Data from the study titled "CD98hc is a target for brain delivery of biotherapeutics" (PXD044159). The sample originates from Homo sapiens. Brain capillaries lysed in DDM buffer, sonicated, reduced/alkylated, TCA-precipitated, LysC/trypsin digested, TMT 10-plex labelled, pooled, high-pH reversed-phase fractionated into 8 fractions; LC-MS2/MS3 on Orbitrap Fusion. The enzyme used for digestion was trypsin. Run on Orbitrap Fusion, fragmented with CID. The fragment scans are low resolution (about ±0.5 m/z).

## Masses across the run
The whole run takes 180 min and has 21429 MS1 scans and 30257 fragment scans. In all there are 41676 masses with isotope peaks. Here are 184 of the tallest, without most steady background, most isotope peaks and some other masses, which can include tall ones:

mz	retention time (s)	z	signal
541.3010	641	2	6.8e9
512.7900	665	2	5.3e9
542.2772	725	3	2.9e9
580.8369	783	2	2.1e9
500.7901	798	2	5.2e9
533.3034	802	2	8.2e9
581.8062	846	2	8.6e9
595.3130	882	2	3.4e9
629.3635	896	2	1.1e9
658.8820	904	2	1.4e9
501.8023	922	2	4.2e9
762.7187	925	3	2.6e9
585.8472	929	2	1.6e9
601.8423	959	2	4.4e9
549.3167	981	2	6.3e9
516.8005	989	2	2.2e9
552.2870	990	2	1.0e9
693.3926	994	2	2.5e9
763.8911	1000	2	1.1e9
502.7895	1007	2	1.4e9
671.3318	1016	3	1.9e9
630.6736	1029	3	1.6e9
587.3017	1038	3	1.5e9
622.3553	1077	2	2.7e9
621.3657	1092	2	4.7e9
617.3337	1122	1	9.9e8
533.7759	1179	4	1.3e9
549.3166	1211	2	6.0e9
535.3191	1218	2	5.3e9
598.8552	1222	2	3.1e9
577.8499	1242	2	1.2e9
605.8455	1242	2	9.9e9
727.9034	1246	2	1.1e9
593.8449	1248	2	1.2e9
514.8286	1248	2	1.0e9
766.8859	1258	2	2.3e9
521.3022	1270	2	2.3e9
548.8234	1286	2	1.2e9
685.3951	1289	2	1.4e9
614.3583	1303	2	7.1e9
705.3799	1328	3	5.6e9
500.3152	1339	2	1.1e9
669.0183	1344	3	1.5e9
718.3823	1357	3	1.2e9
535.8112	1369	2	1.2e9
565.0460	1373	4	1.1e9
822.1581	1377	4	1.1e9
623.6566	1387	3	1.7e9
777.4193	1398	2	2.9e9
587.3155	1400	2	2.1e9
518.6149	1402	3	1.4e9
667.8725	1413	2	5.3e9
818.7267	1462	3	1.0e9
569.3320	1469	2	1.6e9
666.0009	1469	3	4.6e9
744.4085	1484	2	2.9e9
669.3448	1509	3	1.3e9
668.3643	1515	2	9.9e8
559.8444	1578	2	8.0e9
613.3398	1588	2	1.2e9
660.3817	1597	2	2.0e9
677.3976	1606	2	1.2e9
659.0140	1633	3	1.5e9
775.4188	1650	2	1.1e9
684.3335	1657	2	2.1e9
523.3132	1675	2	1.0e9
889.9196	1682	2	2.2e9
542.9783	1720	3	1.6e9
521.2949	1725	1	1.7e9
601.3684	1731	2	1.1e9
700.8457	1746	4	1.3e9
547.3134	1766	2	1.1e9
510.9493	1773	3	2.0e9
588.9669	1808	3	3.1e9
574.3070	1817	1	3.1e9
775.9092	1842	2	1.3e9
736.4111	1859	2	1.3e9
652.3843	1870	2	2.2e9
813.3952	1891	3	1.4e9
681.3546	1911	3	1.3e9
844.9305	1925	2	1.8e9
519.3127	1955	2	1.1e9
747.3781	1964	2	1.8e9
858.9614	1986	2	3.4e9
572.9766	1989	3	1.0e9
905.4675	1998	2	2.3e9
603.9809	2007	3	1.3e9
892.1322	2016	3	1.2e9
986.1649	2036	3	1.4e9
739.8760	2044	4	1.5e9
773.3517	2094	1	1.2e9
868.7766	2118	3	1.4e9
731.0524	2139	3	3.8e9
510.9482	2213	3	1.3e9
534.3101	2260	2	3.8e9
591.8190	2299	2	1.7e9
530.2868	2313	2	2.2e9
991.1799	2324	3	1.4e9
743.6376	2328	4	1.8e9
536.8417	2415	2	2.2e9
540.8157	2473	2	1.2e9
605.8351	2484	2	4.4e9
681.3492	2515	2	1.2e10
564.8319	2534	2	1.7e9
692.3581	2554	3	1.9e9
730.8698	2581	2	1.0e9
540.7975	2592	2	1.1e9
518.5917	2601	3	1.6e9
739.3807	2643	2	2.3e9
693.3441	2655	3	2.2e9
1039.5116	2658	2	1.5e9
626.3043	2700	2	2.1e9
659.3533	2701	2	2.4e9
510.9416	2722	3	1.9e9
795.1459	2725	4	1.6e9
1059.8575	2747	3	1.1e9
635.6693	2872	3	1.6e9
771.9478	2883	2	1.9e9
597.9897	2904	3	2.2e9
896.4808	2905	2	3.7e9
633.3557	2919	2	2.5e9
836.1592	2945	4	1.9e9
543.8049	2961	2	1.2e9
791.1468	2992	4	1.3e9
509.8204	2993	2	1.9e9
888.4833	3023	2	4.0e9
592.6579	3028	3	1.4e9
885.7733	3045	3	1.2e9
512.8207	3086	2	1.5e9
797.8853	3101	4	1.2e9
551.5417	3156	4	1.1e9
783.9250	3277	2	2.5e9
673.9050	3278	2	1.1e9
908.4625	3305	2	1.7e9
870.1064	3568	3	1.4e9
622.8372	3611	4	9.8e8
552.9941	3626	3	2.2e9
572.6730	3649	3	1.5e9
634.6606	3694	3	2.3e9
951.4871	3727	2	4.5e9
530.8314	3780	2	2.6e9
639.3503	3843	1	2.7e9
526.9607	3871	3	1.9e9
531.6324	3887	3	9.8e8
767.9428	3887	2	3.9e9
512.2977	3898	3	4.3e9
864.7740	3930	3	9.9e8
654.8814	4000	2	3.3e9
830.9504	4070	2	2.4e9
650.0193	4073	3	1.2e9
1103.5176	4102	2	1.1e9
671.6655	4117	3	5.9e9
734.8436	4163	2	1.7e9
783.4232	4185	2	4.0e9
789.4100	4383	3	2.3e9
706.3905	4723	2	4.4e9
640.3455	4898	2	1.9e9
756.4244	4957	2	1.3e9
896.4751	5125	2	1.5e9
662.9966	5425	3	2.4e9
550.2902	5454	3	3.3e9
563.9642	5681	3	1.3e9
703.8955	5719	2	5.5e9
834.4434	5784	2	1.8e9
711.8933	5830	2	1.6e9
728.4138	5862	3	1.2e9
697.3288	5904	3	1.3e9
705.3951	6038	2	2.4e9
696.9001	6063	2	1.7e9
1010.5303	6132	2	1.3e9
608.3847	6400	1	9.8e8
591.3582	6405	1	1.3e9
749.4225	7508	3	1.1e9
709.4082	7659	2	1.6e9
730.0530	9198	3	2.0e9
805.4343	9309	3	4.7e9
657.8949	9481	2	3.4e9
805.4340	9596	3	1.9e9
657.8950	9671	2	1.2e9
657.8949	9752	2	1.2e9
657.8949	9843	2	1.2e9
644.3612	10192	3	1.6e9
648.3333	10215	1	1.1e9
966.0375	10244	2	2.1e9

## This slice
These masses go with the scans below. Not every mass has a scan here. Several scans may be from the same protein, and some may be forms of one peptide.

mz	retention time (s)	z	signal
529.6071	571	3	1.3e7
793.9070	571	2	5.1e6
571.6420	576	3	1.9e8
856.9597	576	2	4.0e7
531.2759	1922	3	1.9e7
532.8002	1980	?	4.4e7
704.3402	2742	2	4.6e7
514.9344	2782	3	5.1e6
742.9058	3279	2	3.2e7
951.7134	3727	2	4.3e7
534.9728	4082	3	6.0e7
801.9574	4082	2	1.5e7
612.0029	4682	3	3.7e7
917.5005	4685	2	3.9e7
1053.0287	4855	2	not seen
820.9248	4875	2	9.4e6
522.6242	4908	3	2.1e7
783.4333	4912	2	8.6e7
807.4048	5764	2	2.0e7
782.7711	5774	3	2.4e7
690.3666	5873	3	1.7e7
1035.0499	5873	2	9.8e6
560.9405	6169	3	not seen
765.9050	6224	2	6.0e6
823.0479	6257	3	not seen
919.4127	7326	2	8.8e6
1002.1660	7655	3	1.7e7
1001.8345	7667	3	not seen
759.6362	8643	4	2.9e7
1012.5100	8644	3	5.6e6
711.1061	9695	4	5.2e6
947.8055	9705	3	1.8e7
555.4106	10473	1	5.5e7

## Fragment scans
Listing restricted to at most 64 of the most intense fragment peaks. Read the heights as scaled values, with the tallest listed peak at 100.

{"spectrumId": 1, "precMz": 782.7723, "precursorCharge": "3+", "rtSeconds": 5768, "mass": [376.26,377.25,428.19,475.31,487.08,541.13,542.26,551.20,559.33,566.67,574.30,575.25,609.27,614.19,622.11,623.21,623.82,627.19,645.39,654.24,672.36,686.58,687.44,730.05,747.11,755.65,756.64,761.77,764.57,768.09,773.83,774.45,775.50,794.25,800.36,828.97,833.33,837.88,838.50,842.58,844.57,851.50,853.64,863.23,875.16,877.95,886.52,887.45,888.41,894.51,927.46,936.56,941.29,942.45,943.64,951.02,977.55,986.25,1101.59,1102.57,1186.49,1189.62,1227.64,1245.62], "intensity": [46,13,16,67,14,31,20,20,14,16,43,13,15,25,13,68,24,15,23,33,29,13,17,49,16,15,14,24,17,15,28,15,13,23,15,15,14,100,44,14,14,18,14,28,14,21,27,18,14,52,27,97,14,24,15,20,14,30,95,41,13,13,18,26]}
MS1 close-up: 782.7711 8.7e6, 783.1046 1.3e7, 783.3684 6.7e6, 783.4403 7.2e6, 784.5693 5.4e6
Annotated peaks:
* 837.88 = y11(2+)
* 936.56 = b15(2+)
* 1101.59 = y8
* 623.21 = b9(2+)
* 475.31 = y2
* 894.51 = y12(2+)
* 730.05 = y9(2+)
* 376.26 = y1
* 574.30 = y3
* 1102.57 = y8+i
* 654.24 = b6-18
* 541.13 = b5-18
* 986.25 = b16(2+)
* 672.36 = b6 or b10(2+)
* 927.46 = b15-18(2+)
* 1245.62 = b9
* 645.39 = y4
* 877.95 = b14-18(2+)
* 951.02 = y13(2+)
* 551.20 = y8(2+)
* 851.50 = b13(2+)
* 1227.64 = b9-18
* 774.45 = y5
* 559.33 = b5 or y11(3+)
* 842.58 = b13-18(2+)
* 377.25 = y1+i
* 575.25 = y3+i
Leading candidate: EGMQLISEK[+229.1629]PETEAVVK[+229.1629]
Confidence: very strong, 99%

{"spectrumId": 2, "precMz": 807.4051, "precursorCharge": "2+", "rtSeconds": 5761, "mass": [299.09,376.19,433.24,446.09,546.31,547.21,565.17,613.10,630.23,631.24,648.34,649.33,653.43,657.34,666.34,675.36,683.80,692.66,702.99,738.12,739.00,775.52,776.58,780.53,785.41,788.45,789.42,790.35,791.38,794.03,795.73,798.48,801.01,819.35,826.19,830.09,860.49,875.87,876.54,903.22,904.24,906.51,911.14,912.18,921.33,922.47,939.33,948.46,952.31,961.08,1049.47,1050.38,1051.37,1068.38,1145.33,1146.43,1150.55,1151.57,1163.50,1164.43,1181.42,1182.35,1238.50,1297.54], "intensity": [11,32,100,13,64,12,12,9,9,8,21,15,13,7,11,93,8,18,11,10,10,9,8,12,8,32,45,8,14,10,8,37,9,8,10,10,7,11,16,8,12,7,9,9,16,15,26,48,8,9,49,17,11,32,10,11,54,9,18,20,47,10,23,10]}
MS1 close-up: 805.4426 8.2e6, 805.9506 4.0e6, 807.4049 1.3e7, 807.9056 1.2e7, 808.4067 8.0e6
Annotated peaks:
* 433.24 = y2
* 675.36 = y4
* 546.31 = y3
* 1150.55 = y8
* 1049.47 = y7
* 948.46 = y6
* 1181.42 = b10
* 798.48 = parent-18(2+)
* 376.19 = y1
* 1068.38 = b9
* 788.45 = y5
* 939.33 = b8
* 1238.50 = b11
* 1164.43 = b10-17
* 1163.50 = b10-18
* 921.33 = b8-18
* 446.09 = b4-18
* 565.17 = b5
* 299.09 = b3-18
* 666.34 = b6
* 826.19 = b7
* 1182.35 = b10+i
* 1297.54 = y9
* 1151.57 = y8+i
* 683.80 = y10-18(2+)
* 657.34 = y4-18
Leading candidate: NDSFTTC[+57.0215]IELGK[+229.1629]
Confidence: very strong, 99%

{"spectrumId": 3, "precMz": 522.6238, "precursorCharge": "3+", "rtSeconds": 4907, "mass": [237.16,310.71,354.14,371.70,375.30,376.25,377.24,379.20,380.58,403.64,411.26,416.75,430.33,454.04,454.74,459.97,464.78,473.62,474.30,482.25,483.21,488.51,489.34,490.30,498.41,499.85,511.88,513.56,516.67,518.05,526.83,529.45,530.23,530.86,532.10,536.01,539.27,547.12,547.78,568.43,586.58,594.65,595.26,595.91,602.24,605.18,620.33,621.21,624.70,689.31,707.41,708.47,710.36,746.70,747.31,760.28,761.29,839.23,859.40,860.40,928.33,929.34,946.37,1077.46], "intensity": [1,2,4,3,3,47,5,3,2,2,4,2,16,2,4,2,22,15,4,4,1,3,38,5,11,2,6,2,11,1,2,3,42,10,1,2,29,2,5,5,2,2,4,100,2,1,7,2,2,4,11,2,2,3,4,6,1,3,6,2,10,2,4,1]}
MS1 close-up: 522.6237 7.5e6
Annotated peaks:
* 595.91 = b9(2+)
* 376.25 = y1
* 530.23 = b8-18(2+)
* 489.34 = y2
* 539.27 = b8(2+)
* 464.78 = b7-18(2+)
* 430.33 = b6(2+) or y6-18(2+)
* 473.62 = b7(2+)
* 516.67 = parent-18(3+)
* 707.41 = y4
* 928.33 = b7-18
* 620.33 = y3
* 760.28 = b5
* 859.40 = b6
* 490.30 = y2+i
* 377.24 = y1+i
* 946.37 = b7
* 689.31 = b4
* 371.70 = b5-18(2+)
* 929.34 = b7-18+i
* 380.58 = b5(2+)
* 310.71 = y3(2+)
* 403.64 = y5(2+)
* 621.21 = y3+i
* 860.40 = b6+i
* 708.47 = y4+i
* 1077.46 = b8
* 761.29 = b5+i
Leading candidate: [+229.1629]-DEQSAVSMLK[+229.1629]
Confidence: very strong, 99%

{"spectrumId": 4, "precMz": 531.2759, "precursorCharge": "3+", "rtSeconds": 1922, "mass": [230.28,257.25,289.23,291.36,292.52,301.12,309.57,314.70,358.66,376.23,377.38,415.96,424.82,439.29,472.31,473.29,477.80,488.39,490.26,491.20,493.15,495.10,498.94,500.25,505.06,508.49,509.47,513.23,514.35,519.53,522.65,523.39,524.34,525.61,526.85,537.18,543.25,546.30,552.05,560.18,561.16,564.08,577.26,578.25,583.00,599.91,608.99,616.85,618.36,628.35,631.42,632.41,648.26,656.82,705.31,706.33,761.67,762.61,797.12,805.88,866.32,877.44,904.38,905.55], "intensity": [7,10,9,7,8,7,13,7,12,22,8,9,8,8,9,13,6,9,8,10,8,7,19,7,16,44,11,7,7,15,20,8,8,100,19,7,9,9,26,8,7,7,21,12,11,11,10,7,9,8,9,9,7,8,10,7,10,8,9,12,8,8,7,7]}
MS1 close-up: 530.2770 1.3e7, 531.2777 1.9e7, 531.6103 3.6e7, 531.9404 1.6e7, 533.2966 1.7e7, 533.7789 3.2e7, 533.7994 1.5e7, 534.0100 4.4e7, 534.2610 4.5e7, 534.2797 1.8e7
Annotated peaks:
* 525.61 = parent-18(3+)
* 508.49 = b9(2+)
* 552.05 = b10(2+)
* 376.23 = y1
* 577.26 = y3
* 761.67 = y5
* 608.99 = b11(2+)
* 631.42 = b5 or y4-17
* 289.23 = y3(2+)
* 472.31 = y2-18 or y7-18(2+)
* 628.35 = y9(2+)
* 490.26 = y2
* 377.38 = y1+i
* 648.26 = y4
Leading candidate: HQAFM[+15.9949]AELASNK[+229.1629]
Confidence: strong, 95%

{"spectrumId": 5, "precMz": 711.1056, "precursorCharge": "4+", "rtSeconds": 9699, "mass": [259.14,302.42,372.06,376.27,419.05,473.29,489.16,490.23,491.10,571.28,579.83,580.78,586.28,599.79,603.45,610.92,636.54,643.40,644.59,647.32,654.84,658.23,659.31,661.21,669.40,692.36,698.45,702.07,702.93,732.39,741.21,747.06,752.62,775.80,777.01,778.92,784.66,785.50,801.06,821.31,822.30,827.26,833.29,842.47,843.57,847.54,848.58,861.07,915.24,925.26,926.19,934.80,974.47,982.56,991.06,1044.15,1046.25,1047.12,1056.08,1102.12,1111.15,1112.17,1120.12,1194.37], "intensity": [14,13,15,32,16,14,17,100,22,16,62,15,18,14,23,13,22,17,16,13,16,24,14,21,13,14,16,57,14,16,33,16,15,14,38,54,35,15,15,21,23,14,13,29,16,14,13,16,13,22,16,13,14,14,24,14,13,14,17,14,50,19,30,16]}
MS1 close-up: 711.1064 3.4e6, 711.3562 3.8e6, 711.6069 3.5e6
Annotated peaks:
* 490.23 = y2
* 579.83 = b8(2+)
* 702.07 = b10(2+)
* 1111.15 = b17-18(2+)
* 777.01 = y11(2+)
* 376.27 = y1
* 1120.12 = b17(2+)
* 842.47 = y12(2+)
* 658.23 = b4
* 991.06 = b15(2+)
* 603.45 = y3
* 491.10 = y2+i
* 732.39 = y4
* 861.07 = b13(2+)
* 1044.15 = y15(2+)
* 473.29 = y2-17
* 974.47 = y6
* 915.24 = b6
* 669.40 = y9(2+)
Leading candidate: [+229.1629]-IVDTPC[+57.0215]NEMNTDTFLEEINK[+229.1629]
Confidence: very strong, 99%

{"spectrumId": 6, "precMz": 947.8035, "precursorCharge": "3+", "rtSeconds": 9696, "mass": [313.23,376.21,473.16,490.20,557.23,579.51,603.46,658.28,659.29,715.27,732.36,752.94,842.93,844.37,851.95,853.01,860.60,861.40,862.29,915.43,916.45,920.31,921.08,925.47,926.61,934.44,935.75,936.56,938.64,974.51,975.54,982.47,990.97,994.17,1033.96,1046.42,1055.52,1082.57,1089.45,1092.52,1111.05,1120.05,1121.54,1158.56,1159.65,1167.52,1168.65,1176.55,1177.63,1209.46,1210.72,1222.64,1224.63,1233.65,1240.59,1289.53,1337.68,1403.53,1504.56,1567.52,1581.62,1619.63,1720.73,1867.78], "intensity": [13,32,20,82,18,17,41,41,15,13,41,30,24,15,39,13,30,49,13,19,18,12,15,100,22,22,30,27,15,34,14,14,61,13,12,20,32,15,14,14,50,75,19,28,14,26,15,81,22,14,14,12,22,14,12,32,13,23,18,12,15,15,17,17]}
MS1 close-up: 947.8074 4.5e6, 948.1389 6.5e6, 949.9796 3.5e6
The same neutral mass as scan 5, in a different charge state and at about the same time. Shared peaks include that scan's b13(2+), b15(2+), b17(2+), y1, y2, y3, y4 and y6.
Annotated peaks:
* 925.47 = b14-18(2+)
* 490.20 = y2
* 1176.55 = b18(2+)
* 1120.05 = b17(2+)
* 990.97 = b15(2+)
* 1111.05 = b17-18(2+)
* 861.40 = y5
* 732.36 = y4
* 603.46 = y3
* 658.28 = b4
* 851.95 = b13-18(2+)
* 974.51 = y6
* 1289.53 = b9
* 376.21 = y1
* 1055.52 = b16(2+)
* 752.94 = b11(2+)
* 860.60 = b13(2+)
* 1158.56 = b8
* 1167.52 = b18-18(2+)
* 1403.53 = b10
* 934.44 = b14(2+)
* 1224.63 = b19-18(2+)
* 1046.42 = b16-18(2+)
* 473.16 = y2-17
* 1121.54 = y7
* 915.43 = b6
* 1504.56 = b11
* 557.23 = b3
* 1867.78 = b14
* 1720.73 = b13
* 844.37 = y5-17
* 659.29 = b4+i
* 1619.63 = b12
* 975.54 = y6+i
* 1159.65 = b8+i
* 1233.65 = b19(2+)
* 1092.52 = y16(2+)
* 1337.68 = y9
* 715.27 = y4-17
* 862.29 = y5+i
* 1222.64 = y8
Leading candidate: [+229.1629]-IVDTPC[+57.0215]NEMNTDTFLEEINK[+229.1629]
Confidence: very strong, 99%

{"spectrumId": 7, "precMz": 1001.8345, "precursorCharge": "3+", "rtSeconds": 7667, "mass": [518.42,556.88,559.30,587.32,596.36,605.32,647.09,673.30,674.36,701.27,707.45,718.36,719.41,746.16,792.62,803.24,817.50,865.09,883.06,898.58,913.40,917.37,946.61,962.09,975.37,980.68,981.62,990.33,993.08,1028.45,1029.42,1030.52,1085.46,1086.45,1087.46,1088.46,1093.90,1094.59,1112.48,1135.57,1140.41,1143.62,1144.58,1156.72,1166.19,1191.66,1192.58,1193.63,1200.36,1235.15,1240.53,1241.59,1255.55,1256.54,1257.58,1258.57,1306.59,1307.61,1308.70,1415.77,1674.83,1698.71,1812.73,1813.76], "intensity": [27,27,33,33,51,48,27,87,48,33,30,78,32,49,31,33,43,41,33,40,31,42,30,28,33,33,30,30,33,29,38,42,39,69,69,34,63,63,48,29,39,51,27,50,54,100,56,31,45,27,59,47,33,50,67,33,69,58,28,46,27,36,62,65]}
Annotated peaks:
* 1191.66 = y10
* 673.30 = b4
* 718.36 = y6
* 1306.59 = y11
* 1813.76 = b15+i
* 1093.90 = b18(2+)
* 1094.59 = y9
* 1812.73 = b15
* 1240.53 = b9
* 1307.61 = y11+i
* 1192.58 = y10+i
* 1166.19 = y21(2+)
* 596.36 = y10(2+)
* 1143.62 = b19(2+)
* 674.36 = b4+i
* 605.32 = y5
* 1112.48 = b8
* 1241.59 = b9+i
* 1200.36 = b20(2+)
* 817.50 = y7
* 559.30 = b3
* 719.41 = y6+i
* 946.61 = y17(2+)
* 707.45 = y19(3+)
* 518.42 = y4
* 556.88 = b8(2+)
Leading candidate: [+229.1629]-TDLNPDNLQGGDDLDPNYVLSSR[+0.9840]VR
Confidence: moderate, 75%
Other candidates: [+229.1629]-TDLNPDNLQGGDDLDPNYVLSSRVR[+0.9840], very weak, 10%
Localization is not certain.

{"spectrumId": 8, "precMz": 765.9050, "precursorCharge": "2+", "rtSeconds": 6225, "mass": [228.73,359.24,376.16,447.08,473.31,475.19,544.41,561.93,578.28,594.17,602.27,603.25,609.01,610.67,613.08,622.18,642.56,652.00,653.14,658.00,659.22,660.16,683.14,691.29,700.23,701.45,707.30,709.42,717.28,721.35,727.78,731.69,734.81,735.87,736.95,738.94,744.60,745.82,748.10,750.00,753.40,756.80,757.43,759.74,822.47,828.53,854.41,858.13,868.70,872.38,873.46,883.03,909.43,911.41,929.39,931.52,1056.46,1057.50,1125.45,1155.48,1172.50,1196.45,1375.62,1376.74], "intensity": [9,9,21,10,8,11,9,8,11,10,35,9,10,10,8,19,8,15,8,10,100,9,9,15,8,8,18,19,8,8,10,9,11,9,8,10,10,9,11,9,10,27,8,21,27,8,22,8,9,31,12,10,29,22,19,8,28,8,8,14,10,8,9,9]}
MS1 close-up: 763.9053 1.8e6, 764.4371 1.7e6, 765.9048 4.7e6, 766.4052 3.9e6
Annotated peaks:
* 659.22 = y4
* 602.27 = y3
* 872.38 = b7
* 909.43 = y6
* 1056.46 = y7
* 756.80 = parent-18(2+)
* 822.47 = y5
* 854.41 = b7-18
* 911.41 = b8-18
* 376.16 = b3 or y1
* 709.42 = b6
* 929.39 = b8
* 622.18 = b5
* 652.00 = y9(2+)
* 691.29 = b6-18
* 1155.48 = b10 or y8
* 873.46 = b7+i
* 475.19 = b4
* 578.28 = y8(2+)
* 359.24 = y1-17
* 660.16 = y4+i
* 603.25 = y3+i
* 1057.50 = y7+i
Leading candidate: VEFVFSYGPEK[+229.1629]
Confidence: very strong, 99%

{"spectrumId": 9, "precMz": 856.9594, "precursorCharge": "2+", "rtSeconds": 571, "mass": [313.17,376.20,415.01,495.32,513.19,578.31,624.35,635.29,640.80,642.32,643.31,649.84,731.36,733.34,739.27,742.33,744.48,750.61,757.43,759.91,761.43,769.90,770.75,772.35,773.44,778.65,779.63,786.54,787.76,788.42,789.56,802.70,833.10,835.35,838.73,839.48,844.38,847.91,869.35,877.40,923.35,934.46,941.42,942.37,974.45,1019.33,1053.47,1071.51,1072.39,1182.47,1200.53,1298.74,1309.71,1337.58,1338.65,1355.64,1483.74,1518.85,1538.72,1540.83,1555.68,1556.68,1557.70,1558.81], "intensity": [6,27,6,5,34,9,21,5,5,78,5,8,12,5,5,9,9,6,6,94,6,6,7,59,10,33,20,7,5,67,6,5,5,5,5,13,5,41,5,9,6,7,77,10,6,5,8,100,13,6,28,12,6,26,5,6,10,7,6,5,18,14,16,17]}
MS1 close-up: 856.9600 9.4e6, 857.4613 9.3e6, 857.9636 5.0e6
Annotated peaks:
* 1071.51 = b8
* 759.91 = y9(2+)
* 642.32 = y3
* 941.42 = y6
* 788.42 = y10(2+)
* 772.35 = b5
* 847.91 = parent-18(2+)
* 513.19 = y2
* 1200.53 = b9
* 376.20 = y1
* 1337.58 = b10
* 624.35 = y3-18
* 1558.81 = y10-17
* 1557.70 = y10-18
* 1072.39 = b8+i
* 731.36 = y8(2+)
* 1298.74 = y7
* 942.37 = y6+i
* 773.44 = b5+i
* 649.84 = y7(2+)
* 1053.47 = b8-18
* 1518.85 = y9
* 1182.47 = b9-18
* 415.01 = b4
* 923.35 = y6-18
* 757.43 = y4
* 844.38 = y5
* 495.32 = y2-18
* 643.31 = y3+i
* 1338.65 = b10+i
* 739.27 = y4-18
* 869.35 = b6
* 640.80 = y7-18(2+)
Leading candidate: HGGYK[+229.1629]PSDEHK[+229.1629]
Confidence: very strong, 99%

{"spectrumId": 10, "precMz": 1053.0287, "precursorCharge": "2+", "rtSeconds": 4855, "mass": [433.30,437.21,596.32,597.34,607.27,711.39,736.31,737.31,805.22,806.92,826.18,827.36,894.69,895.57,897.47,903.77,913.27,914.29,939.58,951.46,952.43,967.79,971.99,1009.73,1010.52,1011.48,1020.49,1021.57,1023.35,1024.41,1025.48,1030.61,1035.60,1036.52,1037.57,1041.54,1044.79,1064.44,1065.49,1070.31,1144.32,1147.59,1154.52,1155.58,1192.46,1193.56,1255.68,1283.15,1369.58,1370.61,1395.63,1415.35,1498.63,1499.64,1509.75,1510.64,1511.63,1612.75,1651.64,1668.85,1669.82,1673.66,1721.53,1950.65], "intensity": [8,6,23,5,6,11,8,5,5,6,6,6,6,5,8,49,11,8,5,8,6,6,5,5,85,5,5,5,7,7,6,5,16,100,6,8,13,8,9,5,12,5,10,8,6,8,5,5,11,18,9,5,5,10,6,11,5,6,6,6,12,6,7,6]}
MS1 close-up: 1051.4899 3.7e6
Annotated peaks:
* 1036.52 = a9
* 903.77 = y14(2+)
* 596.32 = y3
* 1044.79 = parent-17(2+)
* 711.39 = y4
* 913.27 = y6
* 1369.58 = y10
* 1154.52 = y8
* 1155.58 = y8+i
* 736.31 = b6
* 951.46 = b8
* 1041.54 = y7
* 1064.44 = b9
* 433.30 = y2
* 1023.35 = y7-18
* 1192.46 = b10
* 1509.75 = b13
* 437.21 = b3
* 1668.85 = y13
* 607.27 = b5
* 1651.64 = y13-17
* 1498.63 = y11
* 805.22 = b7-18
* 597.34 = y3+i
Leading candidate: WLHGLESQIQSDDYGK[+229.1629]
Confidence: very strong, 99%

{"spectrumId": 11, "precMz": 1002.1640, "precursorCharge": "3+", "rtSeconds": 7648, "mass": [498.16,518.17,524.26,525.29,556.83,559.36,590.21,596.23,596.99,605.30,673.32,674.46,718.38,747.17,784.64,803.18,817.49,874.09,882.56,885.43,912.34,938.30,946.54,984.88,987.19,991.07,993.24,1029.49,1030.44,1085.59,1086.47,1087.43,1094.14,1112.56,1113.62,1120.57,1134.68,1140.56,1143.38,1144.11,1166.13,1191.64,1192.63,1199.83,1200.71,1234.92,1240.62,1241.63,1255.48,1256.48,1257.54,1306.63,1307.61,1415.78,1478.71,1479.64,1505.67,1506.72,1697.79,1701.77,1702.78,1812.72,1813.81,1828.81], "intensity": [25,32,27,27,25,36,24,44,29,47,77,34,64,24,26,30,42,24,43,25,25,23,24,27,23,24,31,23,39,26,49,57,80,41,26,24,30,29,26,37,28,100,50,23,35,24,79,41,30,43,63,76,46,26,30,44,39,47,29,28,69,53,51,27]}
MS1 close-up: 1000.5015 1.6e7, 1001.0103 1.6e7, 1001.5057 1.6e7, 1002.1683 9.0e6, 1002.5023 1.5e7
Annotated peaks:
* 1191.64 = y10
* 1240.62 = b9
* 673.32 = b4
* 1306.63 = y11
* 1812.72 = b15
* 1813.81 = b15+i
* 1192.63 = y10+i
* 1307.61 = y11+i
* 882.56 = y16(2+)
* 1241.63 = b9+i
* 1112.56 = b8
* 1144.11 = b19(2+)
* 559.36 = b3
* 1200.71 = b20(2+)
* 674.46 = b4+i
* 1697.79 = b14
* 1166.13 = y21(2+)
* 1113.62 = b8+i
* 1085.59 = b18-18(2+)
* 556.83 = b8(2+)
* 885.43 = b6
* 946.54 = y17(2+) or b16-18(2+)
Leading candidate: [+229.1629]-TDLNPDNLQGGDDLDPN[+0.9840]YVLSSRVR via the M+1 peak
Confidence: weak, 55%

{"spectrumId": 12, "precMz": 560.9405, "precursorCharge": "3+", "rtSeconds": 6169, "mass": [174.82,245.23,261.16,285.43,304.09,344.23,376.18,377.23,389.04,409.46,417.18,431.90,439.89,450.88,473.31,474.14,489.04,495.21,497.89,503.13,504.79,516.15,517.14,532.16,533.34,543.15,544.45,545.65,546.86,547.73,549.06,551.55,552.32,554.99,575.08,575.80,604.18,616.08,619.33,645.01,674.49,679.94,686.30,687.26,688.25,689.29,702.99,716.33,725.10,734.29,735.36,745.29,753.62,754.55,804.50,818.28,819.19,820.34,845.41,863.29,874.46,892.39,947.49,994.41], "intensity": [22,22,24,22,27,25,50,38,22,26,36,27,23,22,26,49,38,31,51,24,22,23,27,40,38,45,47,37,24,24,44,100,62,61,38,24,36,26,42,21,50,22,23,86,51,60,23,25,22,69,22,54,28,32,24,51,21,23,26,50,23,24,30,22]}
Annotated peaks:
* 687.26 = b4
* 734.29 = y6
* 554.99 = parent-18(3+)
* 689.29 = b10(2+)
* 818.28 = b5
* 497.89 = y8(2+)
* 863.29 = y7
* 474.14 = b6(2+)
* 619.33 = y5
* 532.16 = y4
* 575.08 = b8(2+)
* 417.18 = y3
* 947.49 = b6
* 304.09 = y2
* 735.36 = y6+i
* 994.41 = y8
* 819.19 = b5+i
Leading candidate: [+229.1629]-ISWAMEDSDLER
Confidence: very strong, 99%

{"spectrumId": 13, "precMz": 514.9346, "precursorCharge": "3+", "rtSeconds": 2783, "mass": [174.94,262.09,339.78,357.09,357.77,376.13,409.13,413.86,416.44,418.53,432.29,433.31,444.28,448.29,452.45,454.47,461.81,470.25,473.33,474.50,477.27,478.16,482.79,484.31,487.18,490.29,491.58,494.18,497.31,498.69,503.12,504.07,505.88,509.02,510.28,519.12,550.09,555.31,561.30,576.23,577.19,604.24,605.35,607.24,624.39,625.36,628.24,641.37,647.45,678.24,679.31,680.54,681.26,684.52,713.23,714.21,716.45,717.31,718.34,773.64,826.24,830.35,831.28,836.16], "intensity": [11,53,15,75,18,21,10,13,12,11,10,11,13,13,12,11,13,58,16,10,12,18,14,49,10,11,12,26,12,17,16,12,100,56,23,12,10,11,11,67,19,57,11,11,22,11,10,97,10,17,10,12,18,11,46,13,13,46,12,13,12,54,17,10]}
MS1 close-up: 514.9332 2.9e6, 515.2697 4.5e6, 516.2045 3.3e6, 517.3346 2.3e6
Annotated peaks:
* 641.37 = b9(2+)
* 357.09 = y6(2+)
* 576.23 = y5 or a3
* 470.25 = y8(2+)
* 604.24 = b3
* 509.02 = parent-18(3+)
* 830.35 = b5
* 262.09 = y2
* 484.31 = b6(2+)
* 713.23 = y6
* 717.31 = b4
* 831.28 = b5+i
* 714.21 = y6+i
* 413.86 = y7(2+)
* 718.34 = b4+i
* 519.12 = y4
* 605.35 = b3+i
* 174.94 = y1
Leading candidate: [+229.1629]-MQDLIHGQESR
Confidence: very strong, 99%

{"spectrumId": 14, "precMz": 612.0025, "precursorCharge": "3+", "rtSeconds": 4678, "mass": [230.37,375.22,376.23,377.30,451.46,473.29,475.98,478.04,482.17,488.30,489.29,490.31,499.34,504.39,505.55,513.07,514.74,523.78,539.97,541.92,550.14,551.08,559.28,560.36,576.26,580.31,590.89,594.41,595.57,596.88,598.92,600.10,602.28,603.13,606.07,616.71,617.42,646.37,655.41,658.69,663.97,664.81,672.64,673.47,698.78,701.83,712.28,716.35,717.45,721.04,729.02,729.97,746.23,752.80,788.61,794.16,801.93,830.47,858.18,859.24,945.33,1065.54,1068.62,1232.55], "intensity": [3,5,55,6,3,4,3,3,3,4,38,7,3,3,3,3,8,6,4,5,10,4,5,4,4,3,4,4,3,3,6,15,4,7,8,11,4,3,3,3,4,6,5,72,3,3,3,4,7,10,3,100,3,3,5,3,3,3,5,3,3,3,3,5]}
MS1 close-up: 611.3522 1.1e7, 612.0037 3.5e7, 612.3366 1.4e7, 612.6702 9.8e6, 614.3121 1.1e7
Annotated peaks:
* 729.97 = b13(2+)
* 673.47 = b12(2+)
* 376.23 = y1
* 489.29 = y2
* 616.71 = b11(2+)
* 550.14 = b10-18(2+)
* 721.04 = b13-18(2+)
* 606.07 = parent-18(3+)
* 717.45 = y4
* 490.31 = y2+i
* 377.30 = y1+i
* 523.78 = b9(2+)
* 1232.55 = b11
* 788.61 = y5
* 473.29 = b8(2+)
* 576.26 = b4
* 945.33 = b8
* 701.83 = y12(2+)
Leading candidate: [+229.1629]-DSSGPANSTADLLK[+229.1629]
Confidence: very strong, 99%

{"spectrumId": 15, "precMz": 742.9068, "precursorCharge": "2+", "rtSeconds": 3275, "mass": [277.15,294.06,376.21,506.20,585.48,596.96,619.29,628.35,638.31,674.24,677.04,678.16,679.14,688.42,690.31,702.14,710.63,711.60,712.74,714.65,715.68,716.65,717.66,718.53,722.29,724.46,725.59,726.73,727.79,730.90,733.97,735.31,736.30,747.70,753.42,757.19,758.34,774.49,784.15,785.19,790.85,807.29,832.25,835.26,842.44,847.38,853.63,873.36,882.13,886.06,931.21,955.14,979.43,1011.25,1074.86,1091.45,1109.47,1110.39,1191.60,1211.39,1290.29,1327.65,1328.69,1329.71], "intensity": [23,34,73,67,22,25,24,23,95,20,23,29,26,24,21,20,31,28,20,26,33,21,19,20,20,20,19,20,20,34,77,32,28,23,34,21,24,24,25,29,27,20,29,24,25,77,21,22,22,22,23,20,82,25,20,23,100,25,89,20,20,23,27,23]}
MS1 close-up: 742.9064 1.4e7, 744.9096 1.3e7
Annotated peaks:
* 1109.47 = b9
* 638.31 = y3
* 1191.60 = y8
* 979.43 = y6
* 847.38 = b7
* 733.97 = parent-18(2+)
* 376.21 = y1
* 506.20 = b4
* 753.42 = y4
* 294.06 = b2
* 735.31 = y4-18
* 1110.39 = b9+i
* 619.29 = b5
* 1091.45 = b9-18
* 277.15 = b2-17
Leading candidate: HRPDLIDFDK[+229.1629]
Confidence: very strong, 99%

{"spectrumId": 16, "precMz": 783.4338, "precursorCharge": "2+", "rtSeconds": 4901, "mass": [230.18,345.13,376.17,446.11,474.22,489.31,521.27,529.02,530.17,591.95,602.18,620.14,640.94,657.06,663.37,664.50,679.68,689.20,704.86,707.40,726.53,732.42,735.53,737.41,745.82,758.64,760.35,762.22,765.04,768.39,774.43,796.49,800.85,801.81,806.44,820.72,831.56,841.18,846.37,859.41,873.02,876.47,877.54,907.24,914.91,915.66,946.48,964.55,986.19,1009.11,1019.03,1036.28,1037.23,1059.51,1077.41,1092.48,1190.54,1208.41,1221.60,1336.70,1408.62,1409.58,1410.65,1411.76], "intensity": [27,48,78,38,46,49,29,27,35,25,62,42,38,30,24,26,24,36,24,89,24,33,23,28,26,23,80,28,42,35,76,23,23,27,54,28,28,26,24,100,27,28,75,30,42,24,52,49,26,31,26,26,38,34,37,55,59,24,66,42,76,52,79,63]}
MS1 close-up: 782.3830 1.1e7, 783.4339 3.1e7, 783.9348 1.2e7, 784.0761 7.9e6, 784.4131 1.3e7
The same neutral mass as scan 3, at another charge and at about the same time. The peaks in common include scan 3's b4, b5, b6, b7, b8, y1, y2 and y4.
Annotated peaks:
* 859.41 = b6
* 707.40 = y4
* 760.35 = b5
* 376.17 = y1
* 774.43 = parent-18(2+)
* 877.54 = y6
* 1221.60 = y9
* 602.18 = b3
* 1190.54 = b9
* 1092.48 = y8
* 806.44 = y5
* 946.48 = b7
* 489.31 = y2
* 964.55 = y7
* 345.13 = b1
* 474.22 = b2
* 446.11 = a2
* 1077.41 = b8
* 689.20 = b4
Leading candidate: [+229.1629]-DEQSAVSMLK[+229.1629]
Confidence: very strong, 99%

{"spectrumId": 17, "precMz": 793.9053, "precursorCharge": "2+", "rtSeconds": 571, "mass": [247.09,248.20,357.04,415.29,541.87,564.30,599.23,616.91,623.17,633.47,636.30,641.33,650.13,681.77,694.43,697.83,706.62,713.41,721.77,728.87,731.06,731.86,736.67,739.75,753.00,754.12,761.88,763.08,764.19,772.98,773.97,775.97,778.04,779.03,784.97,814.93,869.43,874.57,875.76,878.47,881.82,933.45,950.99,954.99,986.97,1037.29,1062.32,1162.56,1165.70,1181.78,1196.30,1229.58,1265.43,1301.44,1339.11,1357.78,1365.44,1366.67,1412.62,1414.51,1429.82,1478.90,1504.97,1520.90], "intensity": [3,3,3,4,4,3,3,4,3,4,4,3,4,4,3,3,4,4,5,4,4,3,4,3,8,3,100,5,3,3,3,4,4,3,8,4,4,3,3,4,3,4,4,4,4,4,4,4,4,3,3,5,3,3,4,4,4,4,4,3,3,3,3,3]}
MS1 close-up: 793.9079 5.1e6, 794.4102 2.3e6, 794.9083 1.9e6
Annotated peaks:
* 784.97 = parent-18(2+)
* 1229.58 = y10
* 933.45 = b6
* 1162.56 = b8
* 1412.62 = b10
* 633.47 = b4
* 636.30 = y5-18
* 415.29 = b2
Leading candidate: [+229.1629]-QGAM[+15.9949]YHTQHLR
Confidence: very strong, 98%

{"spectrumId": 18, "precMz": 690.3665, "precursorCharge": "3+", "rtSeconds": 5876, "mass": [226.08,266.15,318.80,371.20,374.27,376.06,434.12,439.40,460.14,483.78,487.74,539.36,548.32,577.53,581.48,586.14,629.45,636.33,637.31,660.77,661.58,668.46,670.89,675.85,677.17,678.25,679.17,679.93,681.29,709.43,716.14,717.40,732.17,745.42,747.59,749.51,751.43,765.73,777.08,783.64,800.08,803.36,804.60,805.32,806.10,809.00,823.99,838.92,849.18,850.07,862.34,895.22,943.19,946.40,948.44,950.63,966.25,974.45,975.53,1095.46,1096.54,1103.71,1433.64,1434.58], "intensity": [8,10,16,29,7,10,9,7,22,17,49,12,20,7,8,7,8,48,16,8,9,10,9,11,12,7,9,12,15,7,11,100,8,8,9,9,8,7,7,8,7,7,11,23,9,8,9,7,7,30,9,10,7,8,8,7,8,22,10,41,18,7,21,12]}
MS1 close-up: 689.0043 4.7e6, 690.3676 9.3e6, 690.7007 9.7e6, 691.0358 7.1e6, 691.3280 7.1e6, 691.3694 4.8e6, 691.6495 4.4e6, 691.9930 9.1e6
Annotated peaks:
* 717.40 = b11(2+)
* 487.74 = y9(2+)
* 636.33 = y6
* 1095.46 = b8
* 850.07 = b14(2+)
* 371.20 = y3
* 805.32 = b13-18(2+)
* 974.45 = y9
* 1433.64 = b11
* 548.32 = b8(2+)
* 1096.54 = b8+i
* 483.78 = b7(2+)
* 318.80 = y6(2+)
* 637.31 = y6+i
* 539.36 = y5 or b8-18(2+)
* 1434.58 = b11+i
* 975.53 = y9+i
* 679.17 = b4
* 749.51 = y7
* 660.77 = b10(2+)
* 439.40 = y8(2+)
* 1103.71 = y10
* 765.73 = b12(2+)
Leading candidate: [+229.1629]-SQSFSEAEPQLPPAPVR
Confidence: very strong, 99%

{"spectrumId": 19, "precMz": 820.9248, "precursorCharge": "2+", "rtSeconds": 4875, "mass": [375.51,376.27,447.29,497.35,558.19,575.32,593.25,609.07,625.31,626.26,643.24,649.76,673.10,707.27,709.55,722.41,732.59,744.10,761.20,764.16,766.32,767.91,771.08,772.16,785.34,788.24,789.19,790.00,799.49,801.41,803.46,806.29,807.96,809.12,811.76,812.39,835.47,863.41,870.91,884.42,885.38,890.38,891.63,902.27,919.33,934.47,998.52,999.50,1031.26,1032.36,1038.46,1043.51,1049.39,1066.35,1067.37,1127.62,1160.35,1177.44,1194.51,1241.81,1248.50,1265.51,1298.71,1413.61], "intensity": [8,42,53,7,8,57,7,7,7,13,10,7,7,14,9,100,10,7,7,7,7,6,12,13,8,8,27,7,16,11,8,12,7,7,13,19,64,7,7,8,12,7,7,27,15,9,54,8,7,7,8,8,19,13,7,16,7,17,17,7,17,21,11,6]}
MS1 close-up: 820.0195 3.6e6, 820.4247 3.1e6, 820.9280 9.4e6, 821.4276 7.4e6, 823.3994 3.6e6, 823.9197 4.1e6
Annotated peaks:
* 722.41 = y4
* 835.47 = y5
* 575.32 = y3
* 998.52 = y6
* 447.29 = y2
* 376.27 = y1
* 902.27 = b8-17
* 789.19 = b7-17
* 1265.51 = b11
* 1049.39 = b9-17
* 1177.44 = b10-17
* 1194.51 = b10
* 1248.50 = b11-17
* 1127.62 = y7
* 919.33 = b8
* 707.27 = y10(2+)
* 811.76 = parent-18(2+)
* 626.26 = b6-17
* 1066.35 = b9
* 806.29 = b7
* 1298.71 = y9
* 643.24 = b6
* 999.50 = y6+i
* 1038.46 = a9
* 788.24 = b7-18
* 649.76 = y9(2+)
* 625.31 = b6-18
* 1067.37 = b9+i
* 790.00 = b7-17+i
* 1413.61 = y10
Leading candidate: LNDGNEYLFQAK[+229.1629]
Confidence: very strong, 99%

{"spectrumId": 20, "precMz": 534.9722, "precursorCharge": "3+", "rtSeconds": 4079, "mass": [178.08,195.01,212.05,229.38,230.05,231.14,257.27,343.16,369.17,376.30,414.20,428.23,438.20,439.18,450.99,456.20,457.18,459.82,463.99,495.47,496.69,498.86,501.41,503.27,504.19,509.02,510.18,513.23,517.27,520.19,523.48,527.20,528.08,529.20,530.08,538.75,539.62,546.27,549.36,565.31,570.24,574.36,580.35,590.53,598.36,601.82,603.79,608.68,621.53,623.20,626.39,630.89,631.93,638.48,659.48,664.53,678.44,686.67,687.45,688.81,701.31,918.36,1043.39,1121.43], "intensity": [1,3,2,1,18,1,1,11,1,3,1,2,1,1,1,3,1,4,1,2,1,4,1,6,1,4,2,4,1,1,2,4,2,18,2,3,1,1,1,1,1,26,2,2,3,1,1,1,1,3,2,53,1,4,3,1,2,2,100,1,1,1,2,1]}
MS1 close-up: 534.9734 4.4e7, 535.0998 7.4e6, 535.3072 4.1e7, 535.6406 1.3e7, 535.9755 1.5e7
Annotated peaks:
* 687.45 = y10(2+)
* 630.89 = y9(2+)
* 574.36 = y8(2+)
* 529.20 = parent-18(3+)
* 230.05 = b2
* 343.16 = b3 or b7(2+)
* 503.27 = y6(2+)
* 527.20 = b5
* 459.82 = y5(2+)
* 513.23 = y2
* 456.20 = b4
* 538.75 = y7(2+)
* 598.36 = b6
* 376.30 = y1
* 580.35 = b6-18
* 457.18 = b4+i
Leading candidate: TQILAASYELHK[+229.1629]
Confidence: very strong, 99%

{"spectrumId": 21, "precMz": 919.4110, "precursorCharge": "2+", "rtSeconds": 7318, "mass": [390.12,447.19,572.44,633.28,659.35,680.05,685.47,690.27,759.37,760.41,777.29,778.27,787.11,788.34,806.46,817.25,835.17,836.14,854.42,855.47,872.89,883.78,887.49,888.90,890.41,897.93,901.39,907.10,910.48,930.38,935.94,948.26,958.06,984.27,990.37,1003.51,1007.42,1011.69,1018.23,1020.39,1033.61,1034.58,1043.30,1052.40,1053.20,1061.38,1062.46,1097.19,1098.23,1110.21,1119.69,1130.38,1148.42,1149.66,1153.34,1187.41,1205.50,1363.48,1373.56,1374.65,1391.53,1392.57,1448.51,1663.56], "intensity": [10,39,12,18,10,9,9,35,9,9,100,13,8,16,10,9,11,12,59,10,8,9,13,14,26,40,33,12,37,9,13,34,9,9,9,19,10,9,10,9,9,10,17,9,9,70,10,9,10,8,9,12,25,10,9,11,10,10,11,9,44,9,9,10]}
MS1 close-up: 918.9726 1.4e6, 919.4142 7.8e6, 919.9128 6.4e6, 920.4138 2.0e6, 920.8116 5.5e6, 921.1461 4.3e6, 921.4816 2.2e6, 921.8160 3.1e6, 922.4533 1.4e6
Annotated peaks: -
Leading candidate: unknown

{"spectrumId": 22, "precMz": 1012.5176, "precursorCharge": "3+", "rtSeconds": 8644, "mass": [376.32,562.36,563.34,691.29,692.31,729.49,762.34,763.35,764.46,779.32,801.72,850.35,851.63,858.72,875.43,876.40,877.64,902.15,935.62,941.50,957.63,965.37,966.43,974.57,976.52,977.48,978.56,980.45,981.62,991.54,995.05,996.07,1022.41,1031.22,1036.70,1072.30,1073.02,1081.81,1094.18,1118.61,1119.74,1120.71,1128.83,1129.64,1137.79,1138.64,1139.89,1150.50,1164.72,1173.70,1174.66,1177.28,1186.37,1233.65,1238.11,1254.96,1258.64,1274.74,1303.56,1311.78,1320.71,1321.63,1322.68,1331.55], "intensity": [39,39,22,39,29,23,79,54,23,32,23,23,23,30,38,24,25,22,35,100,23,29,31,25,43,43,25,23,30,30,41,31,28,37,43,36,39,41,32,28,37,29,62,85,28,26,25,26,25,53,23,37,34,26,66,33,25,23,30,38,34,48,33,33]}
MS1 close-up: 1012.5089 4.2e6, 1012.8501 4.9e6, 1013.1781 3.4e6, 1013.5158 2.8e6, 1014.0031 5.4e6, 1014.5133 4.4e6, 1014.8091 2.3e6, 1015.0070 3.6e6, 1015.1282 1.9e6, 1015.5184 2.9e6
Annotated peaks:
* 941.50 = y24(3+)
* 762.34 = y4
* 976.52 = y6
* 995.05 = b19(2+)
* 562.36 = y2
* 691.29 = y3
* 376.32 = y1
* 875.43 = y5
* 1320.71 = y10 or b12
* 779.32 = b7
* 858.72 = y14(2+) or b16(2+)
* 1303.56 = b12-17 or y10-17
* 965.37 = b9
* 1118.61 = y8
* 1137.79 = b22(2+)
* 1233.65 = y9
* 876.40 = y5+i
* 729.49 = y11(2+) or y18(3+)
* 801.72 = y13(2+)
* 850.35 = b8
* 902.15 = b17(2+)
Leading candidate: VDTVNHLADELINSGHSDAATIAEWK[+229.1629]
Confidence: very strong, 99%

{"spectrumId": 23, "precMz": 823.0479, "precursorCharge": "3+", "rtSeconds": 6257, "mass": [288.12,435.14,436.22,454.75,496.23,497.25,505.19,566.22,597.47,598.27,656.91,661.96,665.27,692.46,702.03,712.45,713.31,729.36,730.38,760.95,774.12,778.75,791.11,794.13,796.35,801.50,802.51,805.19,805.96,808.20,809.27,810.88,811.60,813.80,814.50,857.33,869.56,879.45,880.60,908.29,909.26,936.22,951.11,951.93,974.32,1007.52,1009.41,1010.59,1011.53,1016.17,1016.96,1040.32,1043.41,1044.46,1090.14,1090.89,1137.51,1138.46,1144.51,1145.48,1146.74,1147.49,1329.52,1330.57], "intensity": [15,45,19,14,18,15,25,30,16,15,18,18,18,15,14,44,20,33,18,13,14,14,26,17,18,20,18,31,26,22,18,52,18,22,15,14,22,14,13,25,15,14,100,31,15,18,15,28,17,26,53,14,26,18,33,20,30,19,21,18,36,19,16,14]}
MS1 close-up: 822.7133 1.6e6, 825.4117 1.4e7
Annotated peaks:
* 951.11 = b15(2+)
* 435.14 = y3
* 712.45 = b11(2+)
* 1146.74 = b18(2+)
* 1090.14 = b17(2+)
* 729.36 = y5 or y12(2+)
* 805.19 = b13(2+)
* 1137.51 = b8 or b18-18(2+)
* 566.22 = y4
* 1043.41 = y8
* 908.29 = b6
* 505.19 = a3
* 869.56 = b14(2+)
* 1144.51 = y9
* 1145.48 = y9+i
* 665.27 = y11(2+)
* 1007.52 = b16-18(2+)
* 796.35 = b13-18(2+)
* 1044.46 = y8+i
* 661.96 = b10(2+)
* 1329.52 = y11
* 909.26 = b6+i
* 1009.41 = b7
* 288.12 = y2
* 857.33 = y6
* 1330.57 = y11+i
* 760.95 = b12-18(2+)
Leading candidate: [+229.1629]-DMGEM[+15.9949]VTQGQTDAQYMFLR via the M+1 peak
Confidence: strong, 90%

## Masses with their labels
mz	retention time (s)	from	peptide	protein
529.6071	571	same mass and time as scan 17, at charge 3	[+229.1629]-QGAM[+15.9949]YHTQHLR	TNS1
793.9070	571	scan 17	[+229.1629]-QGAM[+15.9949]YHTQHLR	TNS1
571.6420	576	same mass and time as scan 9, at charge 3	HGGYK[+229.1629]PSDEHK[+229.1629]	CKB
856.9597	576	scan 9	HGGYK[+229.1629]PSDEHK[+229.1629]	CKB
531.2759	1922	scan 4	HQAFM[+15.9949]AELASNK[+229.1629]	SPTBN1
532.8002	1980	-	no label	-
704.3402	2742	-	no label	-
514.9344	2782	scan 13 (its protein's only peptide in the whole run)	[+229.1629]-MQDLIHGQESR	NRIP2 (rests on one peptide)
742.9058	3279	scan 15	HRPDLIDFDK[+229.1629]	SPTBN1 (or a close relative)
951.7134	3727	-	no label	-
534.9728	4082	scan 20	TQILAASYELHK[+229.1629]	SPTBN1
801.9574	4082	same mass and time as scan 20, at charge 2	TQILAASYELHK[+229.1629]	SPTBN1
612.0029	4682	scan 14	[+229.1629]-DSSGPANSTADLLK[+229.1629]	TNS1
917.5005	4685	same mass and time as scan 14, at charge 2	[+229.1629]-DSSGPANSTADLLK[+229.1629]	TNS1
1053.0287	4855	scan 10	WLHGLESQIQSDDYGK[+229.1629]	SPTBN1
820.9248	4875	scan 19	LNDGNEYLFQAK[+229.1629]	SPTBN1
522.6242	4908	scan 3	[+229.1629]-DEQSAVSMLK[+229.1629]	SPTBN1
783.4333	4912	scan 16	[+229.1629]-DEQSAVSMLK[+229.1629]	SPTBN1
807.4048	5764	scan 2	NDSFTTC[+57.0215]IELGK[+229.1629]	SPTBN1
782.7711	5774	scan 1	EGMQLISEK[+229.1629]PETEAVVK[+229.1629]	SPTBN1
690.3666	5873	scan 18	[+229.1629]-SQSFSEAEPQLPPAPVR	TNS1
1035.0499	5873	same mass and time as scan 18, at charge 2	[+229.1629]-SQSFSEAEPQLPPAPVR	TNS1
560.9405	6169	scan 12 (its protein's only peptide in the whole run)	[+229.1629]-ISWAMEDSDLER	PHYHIP (rests on one peptide)
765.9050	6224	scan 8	VEFVFSYGPEK[+229.1629]	TNS1
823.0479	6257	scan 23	[+229.1629]-DMGEM[+15.9949]VTQGQTDAQYMFLR via the M+1 peak	SPTBN1
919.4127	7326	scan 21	no label	-
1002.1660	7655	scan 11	[+229.1629]-TDLNPDNLQGGDDLDPN[+0.9840]YVLSSRVR via the M+1 peak (uncertain)	CKB, if the peptide is right
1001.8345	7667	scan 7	[+229.1629]-TDLNPDNLQGGDDLDPNYVLSSR[+0.9840]VR (site uncertain)	CKB
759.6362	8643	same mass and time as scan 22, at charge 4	VDTVNHLADELINSGHSDAATIAEWK[+229.1629]	SPTBN1
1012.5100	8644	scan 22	VDTVNHLADELINSGHSDAATIAEWK[+229.1629]	SPTBN1
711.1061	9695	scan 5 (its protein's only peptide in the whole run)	[+229.1629]-IVDTPC[+57.0215]NEMNTDTFLEEINK[+229.1629]	NPEPL1 (rests on one peptide)
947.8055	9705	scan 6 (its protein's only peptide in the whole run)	[+229.1629]-IVDTPC[+57.0215]NEMNTDTFLEEINK[+229.1629]	NPEPL1 (rests on one peptide)
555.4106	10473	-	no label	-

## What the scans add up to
- Scans 1, 2, 3, 4, 10, 15, 16, 19, 20, 22 and 23: 10 peptides of Spectrin beta chain, non-erythrocytic 1 (SPTBN1, Q01082). These scans cover residues 215-224, 1123-1141, 1316-1327, 1336-1352, 1395-1410, 1623-1632, 1755-1780, 1798-1809, 1964-1975 and 2279-2290 of its 2364 residues. 1 of the peptides could also come from a close relative.
- Scans 7 and 9: 2 peptides of Creatine kinase B-type (CKB, P12277). These scans cover residues 97-132 of its 381 residues. Scan 11 may belong here too.
- Scans 8, 14, 17 and 18: 4 peptides of Tensin-1 (TNS1, Q9HBL0). These scans cover residues 425-435, 579-589, 744-760 and 1685-1698 of its 1839 residues.